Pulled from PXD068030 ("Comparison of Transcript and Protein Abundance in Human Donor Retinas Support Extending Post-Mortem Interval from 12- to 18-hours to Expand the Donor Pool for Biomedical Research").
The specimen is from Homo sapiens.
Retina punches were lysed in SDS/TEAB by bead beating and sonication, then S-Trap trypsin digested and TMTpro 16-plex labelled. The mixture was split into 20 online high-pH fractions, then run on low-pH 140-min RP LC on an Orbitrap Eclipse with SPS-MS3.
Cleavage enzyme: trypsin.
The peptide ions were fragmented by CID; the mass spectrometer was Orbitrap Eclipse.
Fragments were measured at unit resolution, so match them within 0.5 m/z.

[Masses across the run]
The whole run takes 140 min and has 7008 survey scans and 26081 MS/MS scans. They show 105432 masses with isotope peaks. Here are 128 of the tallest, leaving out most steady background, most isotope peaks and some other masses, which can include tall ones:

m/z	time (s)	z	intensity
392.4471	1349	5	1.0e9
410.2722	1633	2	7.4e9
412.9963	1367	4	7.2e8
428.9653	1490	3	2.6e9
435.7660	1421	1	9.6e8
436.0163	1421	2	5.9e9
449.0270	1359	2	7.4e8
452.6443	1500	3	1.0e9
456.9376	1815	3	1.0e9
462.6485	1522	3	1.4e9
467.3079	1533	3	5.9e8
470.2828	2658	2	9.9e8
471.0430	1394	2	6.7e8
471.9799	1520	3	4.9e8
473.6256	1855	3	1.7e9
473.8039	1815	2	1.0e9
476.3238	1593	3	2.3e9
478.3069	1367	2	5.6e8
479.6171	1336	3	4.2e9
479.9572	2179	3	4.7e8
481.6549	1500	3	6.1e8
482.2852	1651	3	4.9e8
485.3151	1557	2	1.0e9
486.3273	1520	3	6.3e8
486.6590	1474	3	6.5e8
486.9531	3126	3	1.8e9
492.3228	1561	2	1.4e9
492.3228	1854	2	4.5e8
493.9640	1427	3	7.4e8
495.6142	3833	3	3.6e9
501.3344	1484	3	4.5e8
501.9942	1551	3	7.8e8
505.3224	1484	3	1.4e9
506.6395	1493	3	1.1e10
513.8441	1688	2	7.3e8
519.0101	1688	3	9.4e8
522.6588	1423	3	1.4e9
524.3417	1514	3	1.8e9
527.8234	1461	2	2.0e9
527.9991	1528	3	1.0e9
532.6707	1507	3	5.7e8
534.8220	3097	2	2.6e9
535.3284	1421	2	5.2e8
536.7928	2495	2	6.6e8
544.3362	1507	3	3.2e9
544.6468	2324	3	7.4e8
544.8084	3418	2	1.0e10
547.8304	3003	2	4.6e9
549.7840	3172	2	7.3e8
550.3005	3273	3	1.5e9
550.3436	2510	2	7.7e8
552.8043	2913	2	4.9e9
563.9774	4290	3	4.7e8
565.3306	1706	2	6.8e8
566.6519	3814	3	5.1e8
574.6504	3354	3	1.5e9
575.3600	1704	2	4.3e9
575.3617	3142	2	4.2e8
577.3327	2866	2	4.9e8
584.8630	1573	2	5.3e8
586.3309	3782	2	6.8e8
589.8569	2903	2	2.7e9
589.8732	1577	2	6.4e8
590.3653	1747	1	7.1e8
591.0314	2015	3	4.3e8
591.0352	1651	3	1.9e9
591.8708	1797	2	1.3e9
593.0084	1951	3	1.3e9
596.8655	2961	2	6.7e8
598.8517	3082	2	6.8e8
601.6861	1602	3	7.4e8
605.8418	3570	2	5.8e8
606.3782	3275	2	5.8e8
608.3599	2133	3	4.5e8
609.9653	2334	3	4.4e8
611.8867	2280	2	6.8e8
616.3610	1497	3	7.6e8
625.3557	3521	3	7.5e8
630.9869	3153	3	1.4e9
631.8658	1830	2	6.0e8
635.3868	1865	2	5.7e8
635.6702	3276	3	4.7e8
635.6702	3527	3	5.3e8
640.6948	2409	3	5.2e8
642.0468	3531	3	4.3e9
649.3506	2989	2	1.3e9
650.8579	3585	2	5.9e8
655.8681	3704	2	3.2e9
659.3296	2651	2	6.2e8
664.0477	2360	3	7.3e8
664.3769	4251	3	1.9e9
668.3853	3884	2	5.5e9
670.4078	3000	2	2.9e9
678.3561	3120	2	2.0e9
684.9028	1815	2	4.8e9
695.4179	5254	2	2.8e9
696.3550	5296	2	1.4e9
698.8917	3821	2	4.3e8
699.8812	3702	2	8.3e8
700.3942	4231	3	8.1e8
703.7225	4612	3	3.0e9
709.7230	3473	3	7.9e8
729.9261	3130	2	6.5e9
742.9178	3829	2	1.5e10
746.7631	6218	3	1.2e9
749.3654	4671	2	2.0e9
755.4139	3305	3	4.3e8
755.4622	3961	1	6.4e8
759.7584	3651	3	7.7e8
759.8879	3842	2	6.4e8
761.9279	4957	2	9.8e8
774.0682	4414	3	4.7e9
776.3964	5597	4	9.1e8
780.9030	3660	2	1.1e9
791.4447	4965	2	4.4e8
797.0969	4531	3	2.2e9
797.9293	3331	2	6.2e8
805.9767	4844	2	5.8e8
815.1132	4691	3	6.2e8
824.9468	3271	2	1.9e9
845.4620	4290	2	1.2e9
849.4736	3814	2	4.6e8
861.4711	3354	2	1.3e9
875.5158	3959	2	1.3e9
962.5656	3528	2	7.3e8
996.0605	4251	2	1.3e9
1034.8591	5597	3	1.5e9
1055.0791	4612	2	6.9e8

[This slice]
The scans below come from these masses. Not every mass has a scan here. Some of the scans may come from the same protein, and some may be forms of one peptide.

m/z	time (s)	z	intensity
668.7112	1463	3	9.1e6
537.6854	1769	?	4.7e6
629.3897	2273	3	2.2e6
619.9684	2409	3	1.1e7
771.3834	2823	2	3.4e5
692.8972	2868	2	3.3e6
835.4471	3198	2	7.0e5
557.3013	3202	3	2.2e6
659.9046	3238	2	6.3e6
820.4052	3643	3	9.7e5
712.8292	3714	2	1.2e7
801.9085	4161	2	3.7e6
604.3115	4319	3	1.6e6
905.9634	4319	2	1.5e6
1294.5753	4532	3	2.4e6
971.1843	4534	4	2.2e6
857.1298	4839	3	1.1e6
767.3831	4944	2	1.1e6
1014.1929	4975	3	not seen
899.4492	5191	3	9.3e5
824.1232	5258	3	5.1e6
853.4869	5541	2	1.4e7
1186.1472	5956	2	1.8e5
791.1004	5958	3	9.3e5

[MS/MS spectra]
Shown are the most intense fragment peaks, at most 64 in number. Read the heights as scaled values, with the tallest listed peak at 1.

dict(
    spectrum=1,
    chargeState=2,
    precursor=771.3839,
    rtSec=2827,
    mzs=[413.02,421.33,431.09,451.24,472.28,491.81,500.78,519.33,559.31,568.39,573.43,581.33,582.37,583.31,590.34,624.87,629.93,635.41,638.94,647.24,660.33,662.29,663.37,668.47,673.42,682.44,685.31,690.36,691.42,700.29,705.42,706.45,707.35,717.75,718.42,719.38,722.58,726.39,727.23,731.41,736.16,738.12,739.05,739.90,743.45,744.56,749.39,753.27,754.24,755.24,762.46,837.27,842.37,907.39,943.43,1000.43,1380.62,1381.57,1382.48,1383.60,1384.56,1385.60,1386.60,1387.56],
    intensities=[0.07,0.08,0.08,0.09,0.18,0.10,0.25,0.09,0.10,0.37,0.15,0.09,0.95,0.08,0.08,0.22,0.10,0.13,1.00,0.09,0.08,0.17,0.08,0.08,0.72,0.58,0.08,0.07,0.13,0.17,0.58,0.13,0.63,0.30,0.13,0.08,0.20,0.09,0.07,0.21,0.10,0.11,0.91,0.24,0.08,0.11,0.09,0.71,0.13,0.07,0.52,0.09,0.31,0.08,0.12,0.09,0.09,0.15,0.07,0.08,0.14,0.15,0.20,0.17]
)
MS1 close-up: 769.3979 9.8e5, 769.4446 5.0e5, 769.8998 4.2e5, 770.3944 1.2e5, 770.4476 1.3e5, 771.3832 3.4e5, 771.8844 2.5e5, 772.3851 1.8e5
Peptide candidates:
#1 [TMTpro]-ELSAHTGYLSC[Carbamidomethyl] (confident, 98%)
Source protein: Guanine nucleotide-binding protein G(I)/G(S)/G(T) subunit beta-3 (GNB3, P16520)
Explained peaks: b9++ = 638.94; b8++ = 582.37; b10++ = 682.44; b4 = 705.42; precursor-H2O++ = 762.46; b5 = 842.37; y6 = 700.29; b4 iso1 = 706.45; b6 = 943.43; y7 = 837.27; b7 = 1000.43; a2 = 519.33

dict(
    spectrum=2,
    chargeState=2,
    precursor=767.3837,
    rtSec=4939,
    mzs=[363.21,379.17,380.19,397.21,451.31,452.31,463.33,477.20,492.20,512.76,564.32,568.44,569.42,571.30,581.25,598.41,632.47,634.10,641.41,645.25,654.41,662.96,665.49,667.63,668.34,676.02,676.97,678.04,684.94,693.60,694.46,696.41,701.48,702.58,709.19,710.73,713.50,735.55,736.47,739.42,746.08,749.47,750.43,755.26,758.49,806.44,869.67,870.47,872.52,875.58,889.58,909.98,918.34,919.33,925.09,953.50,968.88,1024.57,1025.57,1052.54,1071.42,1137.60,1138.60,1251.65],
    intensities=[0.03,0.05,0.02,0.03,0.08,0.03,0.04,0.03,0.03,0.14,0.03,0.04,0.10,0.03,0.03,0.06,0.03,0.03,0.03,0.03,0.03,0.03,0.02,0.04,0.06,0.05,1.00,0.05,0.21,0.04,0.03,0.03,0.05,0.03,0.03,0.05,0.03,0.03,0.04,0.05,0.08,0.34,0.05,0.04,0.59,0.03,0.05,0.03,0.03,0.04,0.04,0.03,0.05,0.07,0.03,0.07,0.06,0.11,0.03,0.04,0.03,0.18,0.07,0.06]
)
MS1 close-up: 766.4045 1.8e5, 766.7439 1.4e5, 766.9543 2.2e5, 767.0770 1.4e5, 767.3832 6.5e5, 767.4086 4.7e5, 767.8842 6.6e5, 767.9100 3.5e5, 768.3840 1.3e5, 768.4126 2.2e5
Peptide candidates:
#1 [TMTpro]-SAPMDFALNTY (confident, 99%)
Source protein: Rho guanine nucleotide exchange factor 11 (ARHGEF11, O15085)
Explained peaks: precursor-H2O++ = 758.49; b8 = 1137.60; b7 = 1024.57; b6 = 953.50; b8 iso1 = 1138.60; b9 = 1251.65; y3-H2O = 379.17; b2 = 463.33; y9 = 1071.42; b7 iso1 = 1025.57; y4-H2O = 492.20; y3 = 397.21; y5-NH3 = 564.32; b5 = 806.44; y5 = 581.25

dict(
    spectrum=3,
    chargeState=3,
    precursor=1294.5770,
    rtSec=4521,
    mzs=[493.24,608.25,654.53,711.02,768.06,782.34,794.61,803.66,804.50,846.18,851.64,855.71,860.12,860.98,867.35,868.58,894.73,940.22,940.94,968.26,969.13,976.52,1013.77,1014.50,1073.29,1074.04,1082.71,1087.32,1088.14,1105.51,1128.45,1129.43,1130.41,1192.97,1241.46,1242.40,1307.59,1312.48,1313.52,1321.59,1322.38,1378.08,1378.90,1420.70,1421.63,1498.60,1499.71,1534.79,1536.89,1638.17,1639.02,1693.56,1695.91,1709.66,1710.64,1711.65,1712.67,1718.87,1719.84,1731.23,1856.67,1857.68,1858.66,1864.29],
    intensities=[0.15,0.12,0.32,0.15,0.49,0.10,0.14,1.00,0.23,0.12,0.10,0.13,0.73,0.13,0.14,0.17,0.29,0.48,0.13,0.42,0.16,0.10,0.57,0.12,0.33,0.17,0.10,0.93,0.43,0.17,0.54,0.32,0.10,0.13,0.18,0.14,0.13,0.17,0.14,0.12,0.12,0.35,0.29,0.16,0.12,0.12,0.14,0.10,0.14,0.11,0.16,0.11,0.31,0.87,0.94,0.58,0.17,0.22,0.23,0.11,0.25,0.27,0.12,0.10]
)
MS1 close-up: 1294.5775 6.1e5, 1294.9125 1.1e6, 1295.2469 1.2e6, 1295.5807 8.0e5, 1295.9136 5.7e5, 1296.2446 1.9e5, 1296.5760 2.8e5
Peptide candidates:
#1 [TMTpro]-QTFTGHESDINAIC[Carbamidomethyl]FFPNGEAIC[Carbamidomethyl]TGSDDASC[Carbamidomethyl]R (confident, 99%)
Source protein: Guanine nucleotide-binding protein G(I)/G(S)/G(T) subunit beta-3 (GNB3, P16520)
Explained peaks: b12++ = 803.66; y16 iso1 = 1710.64; b16++ = 1087.32; y16 = 1709.66; b13++ = 860.12; b15++ = 1013.77; y10 = 1128.45; b11++ = 768.06; b14++ = 940.22; y9 = 968.26; b22++ = 1378.08; b9++ = 654.53; y10 iso1 = 1129.43; y17 iso1 = 1857.68; y17 = 1856.67; b13 iso1 = 1719.84; b13 = 1718.87; y11 = 1241.46; b7 = 1105.51; y12 = 1312.48; y9 iso1 = 969.13; b10 = 1420.70; b10++ = 711.02; y4 = 493.24; y8 = 867.35; y12 iso1 = 1313.52; b25++ = 1536.89; y11 iso1 = 1242.40; b18++ = 1192.97; y16++ = 855.71; b9 = 1307.59; y14 = 1498.60; y5 = 608.25; b10 iso1 = 1421.63; b21++ = 1321.59; b29++ = 1731.23; b27++ = 1638.17; y19++ = 1082.71; b4 = 782.34; b6 = 976.52; b11 = 1534.79

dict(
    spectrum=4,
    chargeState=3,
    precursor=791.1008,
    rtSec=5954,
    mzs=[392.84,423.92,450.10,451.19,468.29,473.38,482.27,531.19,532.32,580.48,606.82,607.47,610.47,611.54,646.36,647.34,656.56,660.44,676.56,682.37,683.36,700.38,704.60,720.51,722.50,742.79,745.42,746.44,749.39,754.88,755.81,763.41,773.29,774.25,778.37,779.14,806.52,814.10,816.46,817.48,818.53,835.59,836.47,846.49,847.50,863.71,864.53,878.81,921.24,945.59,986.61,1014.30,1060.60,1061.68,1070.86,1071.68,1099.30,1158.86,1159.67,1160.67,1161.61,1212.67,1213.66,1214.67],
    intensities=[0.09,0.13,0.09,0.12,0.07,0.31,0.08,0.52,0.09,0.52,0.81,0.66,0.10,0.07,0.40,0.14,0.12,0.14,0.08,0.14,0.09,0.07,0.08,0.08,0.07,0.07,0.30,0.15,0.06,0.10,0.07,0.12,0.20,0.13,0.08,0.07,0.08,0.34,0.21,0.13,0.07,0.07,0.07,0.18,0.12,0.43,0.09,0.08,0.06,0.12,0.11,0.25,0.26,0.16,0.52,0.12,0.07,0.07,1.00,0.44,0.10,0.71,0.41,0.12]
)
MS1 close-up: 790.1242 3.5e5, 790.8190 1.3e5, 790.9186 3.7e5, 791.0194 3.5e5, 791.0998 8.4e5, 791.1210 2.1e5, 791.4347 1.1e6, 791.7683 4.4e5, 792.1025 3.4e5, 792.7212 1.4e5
Peptide candidates:
#1 [TMTpro]-LIEEGVDVPEGLAVDWIGR (confident, 99%)
Source protein: Pro-epidermal growth factor (EGF, P01133)
Explained peaks: b8 = 1159.67; y11++ = 606.82; y11 = 1212.67; b17++ = 1070.86; y4 = 531.19; b8++ = 580.48; b8 iso1 = 1160.67; b14++ = 863.71; y11 iso1 = 1213.66; y5 = 646.36; b13++ = 814.10; b6++ = 473.38; y6 = 745.42; b7 = 1060.60; b16++ = 1014.30; y7 = 816.46; b5 = 846.49; b7 iso1 = 1061.68; y6 iso1 = 746.44; b3 = 660.44; y5 iso1 = 647.34; b5++ = 423.92; y7 iso1 = 817.48; b6 = 945.59; y12++ = 656.56; b5 iso1 = 847.50; y14++ = 763.41; y9 = 986.61; y4 iso1 = 532.32; b12++ = 778.37; b18++ = 1099.30

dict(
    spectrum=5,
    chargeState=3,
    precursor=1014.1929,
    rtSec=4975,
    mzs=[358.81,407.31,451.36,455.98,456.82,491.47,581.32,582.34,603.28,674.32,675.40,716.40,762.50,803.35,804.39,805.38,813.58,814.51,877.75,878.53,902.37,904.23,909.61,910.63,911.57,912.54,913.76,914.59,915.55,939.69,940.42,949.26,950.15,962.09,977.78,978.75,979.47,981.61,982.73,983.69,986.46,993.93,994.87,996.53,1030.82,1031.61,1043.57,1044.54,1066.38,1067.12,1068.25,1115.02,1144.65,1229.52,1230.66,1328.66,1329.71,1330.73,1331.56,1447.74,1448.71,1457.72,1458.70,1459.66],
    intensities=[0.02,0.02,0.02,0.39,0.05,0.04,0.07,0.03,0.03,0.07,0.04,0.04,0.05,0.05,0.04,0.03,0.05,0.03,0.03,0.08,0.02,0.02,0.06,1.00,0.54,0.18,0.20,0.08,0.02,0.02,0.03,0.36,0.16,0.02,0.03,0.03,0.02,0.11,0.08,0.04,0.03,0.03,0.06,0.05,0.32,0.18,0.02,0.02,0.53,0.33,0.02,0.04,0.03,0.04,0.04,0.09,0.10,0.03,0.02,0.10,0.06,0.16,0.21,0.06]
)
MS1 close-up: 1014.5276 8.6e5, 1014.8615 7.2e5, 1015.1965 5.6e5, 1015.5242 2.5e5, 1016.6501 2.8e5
Peptide candidates:
#1 [TMTpro]-EVYTDMWVEPEAAAYAPPPPAK[TMTpro] (confident, 99%)
Source protein: DNA (cytosine-5)-methyltransferase 3A (DNMT3A, Q9Y6K1)
Explained peaks: y6 = 910.63; y6 iso1 = 911.57; b16++ = 1066.38; y6++ = 455.98; b14++ = 949.26; b15++ = 1030.82; b13++ = 913.76; b9 = 1457.72; y7 = 981.61; b8 = 1328.66; y7 iso1 = 982.73; y5 = 813.58; y7++ = 491.47; b7 = 1229.52; y4 = 716.40; b7 iso1 = 1230.66; y8 = 1144.65; b6 = 1043.57; y4++ = 358.81; y5++ = 407.31; y1 = 451.36

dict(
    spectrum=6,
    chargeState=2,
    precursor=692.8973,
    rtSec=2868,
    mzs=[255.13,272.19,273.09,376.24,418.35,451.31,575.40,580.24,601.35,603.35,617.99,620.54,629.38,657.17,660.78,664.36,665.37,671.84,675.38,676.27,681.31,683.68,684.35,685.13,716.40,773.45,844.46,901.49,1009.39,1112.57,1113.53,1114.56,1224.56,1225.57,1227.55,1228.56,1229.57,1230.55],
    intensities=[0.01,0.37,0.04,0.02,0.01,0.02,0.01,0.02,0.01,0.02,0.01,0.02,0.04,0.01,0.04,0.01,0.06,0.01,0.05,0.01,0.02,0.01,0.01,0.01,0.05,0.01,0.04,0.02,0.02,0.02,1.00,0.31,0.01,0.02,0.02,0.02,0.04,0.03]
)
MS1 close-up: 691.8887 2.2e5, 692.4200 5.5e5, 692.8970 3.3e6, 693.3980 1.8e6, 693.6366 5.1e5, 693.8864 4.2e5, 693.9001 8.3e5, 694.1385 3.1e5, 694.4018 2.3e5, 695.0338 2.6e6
Peptide candidates:
#1 [TMTpro]-AGGLLGAGPDPR (confident, 99%)
Source protein: Decreased expression in renal and prostate cancer protein (DERPC, P0CG12)
Explained peaks: b10 = 1113.53; y2 = 272.19; b10 iso1 = 1114.56; b5 = 716.40; b7 = 844.46; b4 = 603.35; b8 = 901.49; b1 = 376.24; b6 = 773.45

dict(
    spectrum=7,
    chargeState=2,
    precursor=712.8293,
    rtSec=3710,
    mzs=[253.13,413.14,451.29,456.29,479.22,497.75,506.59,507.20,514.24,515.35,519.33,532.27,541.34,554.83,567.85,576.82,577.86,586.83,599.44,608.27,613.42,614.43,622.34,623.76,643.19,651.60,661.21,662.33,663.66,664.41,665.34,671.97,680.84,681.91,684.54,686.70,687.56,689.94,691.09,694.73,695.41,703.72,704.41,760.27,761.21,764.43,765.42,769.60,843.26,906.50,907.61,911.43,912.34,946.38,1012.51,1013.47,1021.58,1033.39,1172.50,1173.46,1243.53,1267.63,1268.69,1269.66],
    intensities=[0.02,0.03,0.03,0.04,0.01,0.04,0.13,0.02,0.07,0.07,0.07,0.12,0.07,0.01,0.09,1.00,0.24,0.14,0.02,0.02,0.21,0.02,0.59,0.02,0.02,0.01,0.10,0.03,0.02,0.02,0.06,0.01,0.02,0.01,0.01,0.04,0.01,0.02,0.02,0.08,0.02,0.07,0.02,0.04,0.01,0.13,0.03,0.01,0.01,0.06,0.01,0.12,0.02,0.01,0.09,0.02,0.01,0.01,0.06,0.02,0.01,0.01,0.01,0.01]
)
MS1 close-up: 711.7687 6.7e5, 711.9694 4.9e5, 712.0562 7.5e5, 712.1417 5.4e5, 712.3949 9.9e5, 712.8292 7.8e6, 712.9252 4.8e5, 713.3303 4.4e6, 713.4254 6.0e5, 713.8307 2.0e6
Peptide candidates:
#1 [TMTpro]-SSWVM[Oxidation]TC[Carbamidomethyl]AY (confident, 99%)
Source protein: Guanine nucleotide-binding protein G(I)/G(S)/G(T) subunit beta-3 (GNB3, P16520) (or a close relative)
Explained peaks: b4 = 764.43; b5 = 911.43; y5 = 661.21; b6 = 1012.51; y4 = 514.24; precursor-H2O++ = 703.72; b7 = 1172.50; b3 = 665.34; y6 = 760.27; y3 = 413.14; a2 = 451.29; b4 iso1 = 765.42; y5 iso1 = 662.33; y5-H2O = 643.19; b5 iso1 = 912.34; b6 iso1 = 1013.47; b7 iso1 = 1173.46; y2 = 253.13; y6 iso1 = 761.21; b8 = 1243.53

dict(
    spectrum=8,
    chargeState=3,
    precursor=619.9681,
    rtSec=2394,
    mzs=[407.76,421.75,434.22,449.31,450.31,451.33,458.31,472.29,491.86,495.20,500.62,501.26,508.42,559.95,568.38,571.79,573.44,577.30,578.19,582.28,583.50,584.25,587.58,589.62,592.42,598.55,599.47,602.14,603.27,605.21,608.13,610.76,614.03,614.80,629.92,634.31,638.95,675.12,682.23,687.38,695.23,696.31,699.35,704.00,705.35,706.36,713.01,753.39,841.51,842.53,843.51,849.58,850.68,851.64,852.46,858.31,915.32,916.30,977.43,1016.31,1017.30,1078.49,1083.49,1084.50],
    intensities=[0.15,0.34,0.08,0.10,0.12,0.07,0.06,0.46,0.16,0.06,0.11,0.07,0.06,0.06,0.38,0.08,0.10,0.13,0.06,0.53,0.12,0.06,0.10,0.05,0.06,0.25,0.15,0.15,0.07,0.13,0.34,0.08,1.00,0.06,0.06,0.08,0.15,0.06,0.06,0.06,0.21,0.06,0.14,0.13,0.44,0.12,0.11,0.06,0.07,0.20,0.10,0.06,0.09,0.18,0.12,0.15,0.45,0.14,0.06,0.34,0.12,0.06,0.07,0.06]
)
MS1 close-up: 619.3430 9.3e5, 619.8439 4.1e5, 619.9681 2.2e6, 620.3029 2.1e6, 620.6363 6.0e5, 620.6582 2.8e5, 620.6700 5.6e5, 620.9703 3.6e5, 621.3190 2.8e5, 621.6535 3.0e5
Relative to scan 1, this peptide measures about 316.13 Da heavier. The peaks in common include that scan's b4, b9++ and b10++. Moved by the same mass: scan 1's y6 to 1016.31 (y8 here).
Peptide candidates:
#1 [TMTpro]-ELSAHTGYLSC[Carbamidomethyl]C[Carbamidomethyl]R (confident, 99%)
Source protein: Guanine nucleotide-binding protein G(I)/G(S)/G(T) subunit beta-3 (GNB3, P16520)
Explained peaks: precursor-H2O+++ = 614.03; b8++ or y4 = 582.28; b6++ = 472.29; y7 = 915.32; b4 = 705.35; y9-H2O++ = 568.38; y8 = 1016.31; b5++ = 421.75; y5 = 695.23; b12++ or b5 = 842.53; b7-H2O++ = 491.86; b9++ = 638.95; y6 = 858.31; y7 iso1 = 916.30; y9++ = 577.30; y8 iso1 = 1017.30; b4 iso1 = 706.36; b7++ = 500.62; y12++ = 713.01; y7-H2O++ = 449.31; b8-H2O++ = 573.44; b3 = 634.31; b1 = 434.22; y7++ = 458.31; y3 = 495.20; b11-H2O++ = 753.39; y5 iso1 = 696.31; b4-H2O = 687.38; b10++ = 682.23

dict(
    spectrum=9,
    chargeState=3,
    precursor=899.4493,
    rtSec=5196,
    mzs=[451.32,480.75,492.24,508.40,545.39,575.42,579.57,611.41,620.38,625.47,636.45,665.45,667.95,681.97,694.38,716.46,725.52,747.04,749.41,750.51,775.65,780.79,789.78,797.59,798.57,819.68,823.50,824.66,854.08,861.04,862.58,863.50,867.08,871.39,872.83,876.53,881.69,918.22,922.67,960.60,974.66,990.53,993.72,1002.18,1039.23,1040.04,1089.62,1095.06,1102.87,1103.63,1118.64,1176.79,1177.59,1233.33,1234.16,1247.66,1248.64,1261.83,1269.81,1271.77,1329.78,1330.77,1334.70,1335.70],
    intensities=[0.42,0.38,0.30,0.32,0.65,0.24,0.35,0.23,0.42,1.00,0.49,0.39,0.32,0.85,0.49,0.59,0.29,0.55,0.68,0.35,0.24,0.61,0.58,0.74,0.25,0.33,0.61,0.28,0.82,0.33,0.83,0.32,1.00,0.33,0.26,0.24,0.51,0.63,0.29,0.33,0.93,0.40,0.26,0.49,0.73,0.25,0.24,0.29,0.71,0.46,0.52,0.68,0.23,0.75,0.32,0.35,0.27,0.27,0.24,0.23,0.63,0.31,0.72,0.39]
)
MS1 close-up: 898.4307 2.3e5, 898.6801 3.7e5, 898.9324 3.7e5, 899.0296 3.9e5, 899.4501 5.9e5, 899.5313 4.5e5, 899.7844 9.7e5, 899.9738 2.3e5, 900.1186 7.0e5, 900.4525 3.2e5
Peptide candidates:
#1 [TMTpro]-FLEEHEC[Carbamidomethyl]LSEQQLEQFLGR (confident, 99%)
Source protein: Potassium channel subfamily K member 1 (KCNK1, O00180)
Explained peaks: b7++ or y15+++ = 625.47; b13++ = 974.66; b8++ = 681.97; y7 = 862.58; b11++ = 854.08; b17++ = 1233.33; b14++ = 1039.23; y11 = 1334.70; y6 = 749.41; b16++ = 1176.79; b6++ = 545.39; b12++ = 918.22; b4 = 823.50; b10++ = 789.78; y9 = 1118.64; y16++ = 1002.18; b3 = 694.38; y5 = 620.38; y8 = 990.53; y11 iso1 = 1335.70; b5++ = 480.75; y10 = 1247.66; y6 iso1 = 750.51; b5 = 960.60; y11++ = 667.95; y7 iso1 = 863.50; y4 = 492.24; b9++ = 725.52; b4 iso1 = 824.66; y10 iso1 = 1248.64; b18++ = 1261.83; b6 = 1089.62

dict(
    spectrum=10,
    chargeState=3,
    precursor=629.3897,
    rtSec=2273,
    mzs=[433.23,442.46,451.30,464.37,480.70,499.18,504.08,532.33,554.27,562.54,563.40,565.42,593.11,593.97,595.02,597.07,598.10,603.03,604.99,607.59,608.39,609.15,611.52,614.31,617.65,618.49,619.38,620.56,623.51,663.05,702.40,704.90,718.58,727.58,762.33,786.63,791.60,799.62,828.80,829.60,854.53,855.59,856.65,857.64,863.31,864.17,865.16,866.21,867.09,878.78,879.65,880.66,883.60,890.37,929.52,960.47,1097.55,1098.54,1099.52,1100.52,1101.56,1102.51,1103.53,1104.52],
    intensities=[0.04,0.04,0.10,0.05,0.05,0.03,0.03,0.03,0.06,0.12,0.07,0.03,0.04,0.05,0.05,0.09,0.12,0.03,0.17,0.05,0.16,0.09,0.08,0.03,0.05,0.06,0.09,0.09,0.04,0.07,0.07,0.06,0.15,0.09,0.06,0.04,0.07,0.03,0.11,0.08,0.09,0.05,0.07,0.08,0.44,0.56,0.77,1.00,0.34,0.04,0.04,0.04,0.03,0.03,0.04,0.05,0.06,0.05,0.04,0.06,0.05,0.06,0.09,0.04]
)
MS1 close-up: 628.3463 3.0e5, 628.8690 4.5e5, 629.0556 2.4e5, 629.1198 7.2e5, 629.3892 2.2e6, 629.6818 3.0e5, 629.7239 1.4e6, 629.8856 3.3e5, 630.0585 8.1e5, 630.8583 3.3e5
Peptide candidates:
#1 [TMTpro]-QEAEQLK[TMTpro]K[TMTpro] (probable, 95%)
Source protein: Guanine nucleotide-binding protein G(I)/G(S)/G(T) subunit beta-3 (GNB3, P16520)
Explained peaks: b7++ or y7-H2O++ = 718.58; b2 or y4++ = 562.54; y1 = 451.30; y7++ = 727.58; y6++ = 663.05; b4 = 762.33; b5 = 890.37; y2 = 883.60

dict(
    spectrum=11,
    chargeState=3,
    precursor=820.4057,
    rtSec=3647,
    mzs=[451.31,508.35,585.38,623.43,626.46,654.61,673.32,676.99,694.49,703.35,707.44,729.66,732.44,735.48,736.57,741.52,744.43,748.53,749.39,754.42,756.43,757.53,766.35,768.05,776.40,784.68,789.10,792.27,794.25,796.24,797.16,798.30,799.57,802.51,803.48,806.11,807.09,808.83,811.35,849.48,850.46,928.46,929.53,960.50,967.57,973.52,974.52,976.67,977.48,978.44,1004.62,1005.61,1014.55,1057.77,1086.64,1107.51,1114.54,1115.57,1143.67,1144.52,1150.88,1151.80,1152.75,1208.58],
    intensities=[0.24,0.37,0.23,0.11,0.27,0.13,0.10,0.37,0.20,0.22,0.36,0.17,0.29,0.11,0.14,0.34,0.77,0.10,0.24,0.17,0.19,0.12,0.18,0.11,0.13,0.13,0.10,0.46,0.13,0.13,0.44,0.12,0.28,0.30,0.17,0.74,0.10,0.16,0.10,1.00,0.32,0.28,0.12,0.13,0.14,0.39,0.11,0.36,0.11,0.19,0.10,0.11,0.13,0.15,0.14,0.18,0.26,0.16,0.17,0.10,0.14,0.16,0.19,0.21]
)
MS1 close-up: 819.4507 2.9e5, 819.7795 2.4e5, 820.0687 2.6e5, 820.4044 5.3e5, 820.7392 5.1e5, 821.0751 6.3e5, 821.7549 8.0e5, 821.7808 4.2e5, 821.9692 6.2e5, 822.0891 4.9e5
Peptide candidates:
#1 [TMTpro]-FSPYEWHTEEPEDGK[TMTpro] (confident, 99%)
Source protein: Glutamate receptor 4 (GRIA4, P48058)
Explained peaks: y5 = 849.48; b10++ = 806.11; y2 = 508.35; b8++ = 676.99; b13++ = 976.67; b9++ = 741.52; y5 iso1 = 850.46; b9-H2O++ = 732.44; b5 = 928.46; b7++ = 626.46; b6 = 1114.54; y1 = 451.31; y8 = 1208.58; y6 = 978.44; y10++ = 766.35; y7 = 1107.51; b6 iso1 = 1115.57; b13-H2O++ = 967.57; y6-H2O = 960.50; b5 iso1 = 929.53; y3 = 623.43; y9++ = 673.32; y14++ = 1004.62

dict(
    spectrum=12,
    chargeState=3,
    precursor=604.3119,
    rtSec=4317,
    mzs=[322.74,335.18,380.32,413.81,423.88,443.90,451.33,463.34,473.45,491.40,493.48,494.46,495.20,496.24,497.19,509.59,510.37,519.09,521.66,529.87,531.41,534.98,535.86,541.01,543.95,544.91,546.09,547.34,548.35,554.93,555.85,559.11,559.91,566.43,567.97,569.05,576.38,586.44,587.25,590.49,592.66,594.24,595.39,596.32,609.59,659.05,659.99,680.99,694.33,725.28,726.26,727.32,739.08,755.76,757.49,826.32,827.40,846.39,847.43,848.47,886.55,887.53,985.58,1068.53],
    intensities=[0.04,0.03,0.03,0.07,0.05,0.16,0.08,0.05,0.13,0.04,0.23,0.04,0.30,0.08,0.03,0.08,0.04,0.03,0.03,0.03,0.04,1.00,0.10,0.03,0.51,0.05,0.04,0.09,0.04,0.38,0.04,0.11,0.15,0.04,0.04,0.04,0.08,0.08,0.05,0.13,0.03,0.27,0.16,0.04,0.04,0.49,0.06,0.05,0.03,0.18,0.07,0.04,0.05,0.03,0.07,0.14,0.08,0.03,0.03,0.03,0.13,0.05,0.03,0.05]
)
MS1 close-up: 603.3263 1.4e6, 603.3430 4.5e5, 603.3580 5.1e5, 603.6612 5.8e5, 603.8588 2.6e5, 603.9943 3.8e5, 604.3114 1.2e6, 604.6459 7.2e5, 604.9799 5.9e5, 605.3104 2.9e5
Peptide candidates:
#1 [TMTpro]-ELPIEVTMVC[Carbamidomethyl]C[Carbamidomethyl]R (confident, 99%)
Source protein: Multiple PDZ domain protein (MPDZ, O75970)
Explained peaks: b7-H2O++ = 534.98; b7++ = 543.95; b9++ = 659.05; y3 = 495.20; y4 = 594.24; b6++ = 493.48; y5 = 725.28; b5++ = 443.90; y6 = 826.32; b5 = 886.55; b2 = 547.34; y3 iso1 = 496.24; y6 iso1 = 827.40; b4 = 757.49; y6++ = 413.81; y5 iso1 = 726.26; b5 iso1 = 887.53; y7++ = 463.34; b2 iso1 = 548.35; y2 = 335.18; b6 = 985.58

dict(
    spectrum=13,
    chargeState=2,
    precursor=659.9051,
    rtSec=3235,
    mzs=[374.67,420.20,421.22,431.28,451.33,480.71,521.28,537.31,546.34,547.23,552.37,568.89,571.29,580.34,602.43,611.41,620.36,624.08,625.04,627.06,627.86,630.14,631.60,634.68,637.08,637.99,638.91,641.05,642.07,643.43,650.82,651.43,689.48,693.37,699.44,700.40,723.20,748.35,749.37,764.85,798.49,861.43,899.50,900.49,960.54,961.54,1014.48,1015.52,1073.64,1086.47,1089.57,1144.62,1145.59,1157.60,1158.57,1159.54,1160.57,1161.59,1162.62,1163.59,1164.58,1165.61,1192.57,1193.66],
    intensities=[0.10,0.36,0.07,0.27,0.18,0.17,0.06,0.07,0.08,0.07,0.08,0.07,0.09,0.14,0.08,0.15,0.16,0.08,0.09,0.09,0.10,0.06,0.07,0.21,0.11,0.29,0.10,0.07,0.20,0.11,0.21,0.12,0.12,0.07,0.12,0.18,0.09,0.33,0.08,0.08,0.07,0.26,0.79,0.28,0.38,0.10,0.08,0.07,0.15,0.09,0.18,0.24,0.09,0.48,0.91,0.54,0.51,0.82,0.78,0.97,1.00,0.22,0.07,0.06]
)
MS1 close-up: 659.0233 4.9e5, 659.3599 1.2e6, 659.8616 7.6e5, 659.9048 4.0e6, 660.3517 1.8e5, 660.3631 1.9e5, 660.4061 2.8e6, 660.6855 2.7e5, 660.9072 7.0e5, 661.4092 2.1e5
Peptide candidates:
#1 [TMTpro]-DTVQLVIAR (confident, 99%)
Source protein: Multiple PDZ domain protein (MPDZ, O75970)
Explained peaks: y8 = 899.50; b6 = 960.54; b1 = 420.20; b4 = 748.35; y8 iso1 = 900.49; b5 = 861.43; b8 = 1144.62; precursor-H2O++ = 650.82; b3 = 620.36; b7 = 1073.64; y6 = 699.44; b6 iso1 = 961.54; y5 = 571.29; b8 iso1 = 1145.59; b3-H2O = 602.43; b4 iso1 = 749.37; y7 = 798.49; b1 iso1 = 421.22; b2 = 521.28

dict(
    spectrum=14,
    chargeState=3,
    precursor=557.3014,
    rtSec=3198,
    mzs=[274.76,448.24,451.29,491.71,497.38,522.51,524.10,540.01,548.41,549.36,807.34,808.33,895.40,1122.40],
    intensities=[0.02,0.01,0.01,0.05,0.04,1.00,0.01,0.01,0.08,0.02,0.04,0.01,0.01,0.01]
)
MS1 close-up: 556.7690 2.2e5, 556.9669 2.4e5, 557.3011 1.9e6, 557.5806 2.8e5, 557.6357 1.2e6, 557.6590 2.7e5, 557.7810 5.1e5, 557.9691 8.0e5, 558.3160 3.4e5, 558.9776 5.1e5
Peptide candidates:
#1 [TMTpro]-GC[Carbamidomethyl]VDAWEPK[TMTpro] (probable, 95%)
Source protein: rRNA methyltransferase 3, mitochondrial (MRM3, Q9HC36)
Explained peaks: b2 = 522.51; y2 = 548.41; b5 = 807.34; b6++ = 497.38; y2++ = 274.76; y2 iso1 = 549.36; b5 iso1 = 808.33; y1 = 451.29; b7 = 1122.40

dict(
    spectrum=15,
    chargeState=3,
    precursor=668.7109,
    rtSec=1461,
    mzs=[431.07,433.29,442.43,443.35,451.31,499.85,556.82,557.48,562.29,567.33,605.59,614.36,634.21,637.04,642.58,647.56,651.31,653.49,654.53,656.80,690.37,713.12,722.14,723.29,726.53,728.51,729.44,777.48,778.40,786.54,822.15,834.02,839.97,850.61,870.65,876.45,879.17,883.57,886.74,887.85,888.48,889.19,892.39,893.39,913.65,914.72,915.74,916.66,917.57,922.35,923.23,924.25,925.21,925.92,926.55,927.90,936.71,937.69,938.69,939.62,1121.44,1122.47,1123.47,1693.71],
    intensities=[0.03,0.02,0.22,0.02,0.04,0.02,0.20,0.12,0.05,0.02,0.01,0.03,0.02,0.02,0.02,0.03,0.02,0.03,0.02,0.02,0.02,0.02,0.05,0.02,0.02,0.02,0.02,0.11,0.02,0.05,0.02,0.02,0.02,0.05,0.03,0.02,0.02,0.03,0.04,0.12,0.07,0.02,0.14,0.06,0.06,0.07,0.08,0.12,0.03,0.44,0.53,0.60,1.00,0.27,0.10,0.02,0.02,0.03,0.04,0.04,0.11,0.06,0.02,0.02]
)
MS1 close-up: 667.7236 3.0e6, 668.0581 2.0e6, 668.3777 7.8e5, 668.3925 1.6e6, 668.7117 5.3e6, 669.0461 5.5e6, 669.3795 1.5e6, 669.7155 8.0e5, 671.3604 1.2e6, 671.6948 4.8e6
Peptide candidates:
#1 [TMTpro]-GAEQSDNDK[TMTpro]K[TMTpro] (confident, 99%)
Source protein: Acyl-CoA-binding domain-containing protein 5 (ACBD5, Q5T8D3)
Explained peaks: y2++ = 442.43; y4++ = 556.82; b6 = 892.39; b8 = 1121.44; b9++ or b5 = 777.48; b8 iso1 = 1122.47; b6 iso1 = 893.39; y7++ = 722.14; b3 = 562.29; y8++ = 786.54; y1 = 451.31; y5++ = 614.36; y2 = 883.57; y7-H2O++ = 713.12; y3++ = 499.85

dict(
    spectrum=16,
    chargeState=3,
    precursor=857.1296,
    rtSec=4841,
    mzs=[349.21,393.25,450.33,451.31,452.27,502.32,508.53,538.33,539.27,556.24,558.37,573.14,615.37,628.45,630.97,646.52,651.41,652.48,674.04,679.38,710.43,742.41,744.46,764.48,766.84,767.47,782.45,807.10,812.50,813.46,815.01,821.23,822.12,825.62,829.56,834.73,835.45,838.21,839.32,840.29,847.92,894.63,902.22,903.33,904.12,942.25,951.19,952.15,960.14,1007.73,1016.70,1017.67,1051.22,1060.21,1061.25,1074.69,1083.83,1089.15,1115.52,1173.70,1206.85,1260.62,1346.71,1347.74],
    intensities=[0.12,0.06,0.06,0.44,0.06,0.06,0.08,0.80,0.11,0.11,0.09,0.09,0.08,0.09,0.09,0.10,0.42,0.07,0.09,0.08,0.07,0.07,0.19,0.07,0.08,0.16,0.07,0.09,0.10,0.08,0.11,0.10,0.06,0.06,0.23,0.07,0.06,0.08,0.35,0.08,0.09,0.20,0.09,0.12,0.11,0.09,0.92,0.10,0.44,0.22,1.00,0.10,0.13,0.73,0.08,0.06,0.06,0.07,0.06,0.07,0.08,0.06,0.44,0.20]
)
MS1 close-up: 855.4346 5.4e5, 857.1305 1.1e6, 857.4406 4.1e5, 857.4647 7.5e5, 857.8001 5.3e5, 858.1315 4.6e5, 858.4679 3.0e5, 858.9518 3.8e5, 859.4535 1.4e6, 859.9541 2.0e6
Peptide candidates:
#1 TAGYYPNPPLVLSSDETLISK[TMTpro] (probable, 90%)
Source protein: 5'-nucleotidase domain-containing protein 1 (NT5DC1, Q5TFE4)
Explained peaks: b19++ = 1016.70; b18-H2O++ = 951.19; y2 = 538.33; b20++ = 1060.21; b18++ = 960.14; y1 = 451.31; y3 = 651.41; y16++ or b19-H2O++ = 1007.73; b17-H2O++ = 894.63; b7 = 767.47; b20-H2O++ = 1051.22; b17++ = 903.33; b5 = 556.24; y2 iso1 = 539.27; y14++ = 902.22; y17++ = 1089.15; b11 = 1173.70; y4 = 764.48; y3 iso1 = 652.48; b4 = 393.25; y1 iso1 = 452.27

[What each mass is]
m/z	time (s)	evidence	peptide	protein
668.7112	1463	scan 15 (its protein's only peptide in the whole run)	[TMTpro]-GAEQSDNDK[TMTpro]K[TMTpro]	ACBD5 (rests on one peptide)
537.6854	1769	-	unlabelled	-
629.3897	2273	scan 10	[TMTpro]-QEAEQLK[TMTpro]K[TMTpro]	GNB3
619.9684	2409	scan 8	[TMTpro]-ELSAHTGYLSC[Carbamidomethyl]C[Carbamidomethyl]R	GNB3
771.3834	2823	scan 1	[TMTpro]-ELSAHTGYLSC[Carbamidomethyl]	GNB3
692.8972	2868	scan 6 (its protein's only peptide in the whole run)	[TMTpro]-AGGLLGAGPDPR	DERPC (rests on one peptide)
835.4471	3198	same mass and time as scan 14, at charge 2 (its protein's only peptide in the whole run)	[TMTpro]-GC[Carbamidomethyl]VDAWEPK[TMTpro]	MRM3 (rests on one peptide)
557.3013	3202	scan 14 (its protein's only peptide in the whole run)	[TMTpro]-GC[Carbamidomethyl]VDAWEPK[TMTpro]	MRM3 (rests on one peptide)
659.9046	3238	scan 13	[TMTpro]-DTVQLVIAR	MPDZ
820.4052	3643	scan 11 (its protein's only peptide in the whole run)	[TMTpro]-FSPYEWHTEEPEDGK[TMTpro]	GRIA4 (rests on one peptide)
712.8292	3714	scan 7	[TMTpro]-SSWVM[Oxidation]TC[Carbamidomethyl]AY	GNB3 (or a close relative)
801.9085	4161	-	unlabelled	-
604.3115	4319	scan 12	[TMTpro]-ELPIEVTMVC[Carbamidomethyl]C[Carbamidomethyl]R	MPDZ
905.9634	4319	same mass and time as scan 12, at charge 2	[TMTpro]-ELPIEVTMVC[Carbamidomethyl]C[Carbamidomethyl]R	MPDZ
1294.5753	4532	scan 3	[TMTpro]-QTFTGHESDINAIC[Carbamidomethyl]FFPNGEAIC[Carbamidomethyl]TGSDDASC[Carbamidomethyl]R	GNB3
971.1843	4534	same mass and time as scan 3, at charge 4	[TMTpro]-QTFTGHESDINAIC[Carbamidomethyl]FFPNGEAIC[Carbamidomethyl]TGSDDASC[Carbamidomethyl]R	GNB3
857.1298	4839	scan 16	TAGYYPNPPLVLSSDETLISK[TMTpro]	NT5DC1
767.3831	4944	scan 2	[TMTpro]-SAPMDFALNTY	ARHGEF11
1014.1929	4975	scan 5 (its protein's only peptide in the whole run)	[TMTpro]-EVYTDMWVEPEAAAYAPPPPAK[TMTpro]	DNMT3A (rests on one peptide)
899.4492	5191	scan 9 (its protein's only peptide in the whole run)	[TMTpro]-FLEEHEC[Carbamidomethyl]LSEQQLEQFLGR	KCNK1 (rests on one peptide)
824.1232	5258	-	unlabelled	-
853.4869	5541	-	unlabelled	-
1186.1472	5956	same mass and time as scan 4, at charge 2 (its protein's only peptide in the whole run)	[TMTpro]-LIEEGVDVPEGLAVDWIGR	EGF (rests on one peptide)
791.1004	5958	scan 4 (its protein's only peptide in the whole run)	[TMTpro]-LIEEGVDVPEGLAVDWIGR	EGF (rests on one peptide)

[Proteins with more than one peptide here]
- Scans 1, 3, 7, 8 and 10: 5 peptides of Guanine nucleotide-binding protein G(I)/G(S)/G(T) subunit beta-3 (GNB3, P16520). These scans cover residues 9-16, 97-105, 138-150 and 220-251 of its 340 residues. 1 of the peptides could also come from a close relative.
- Scans 12 and 13: 2 peptides of Multiple PDZ domain protein (MPDZ, O75970). These scans cover residues 214-222 and 621-632 of its 2070 residues.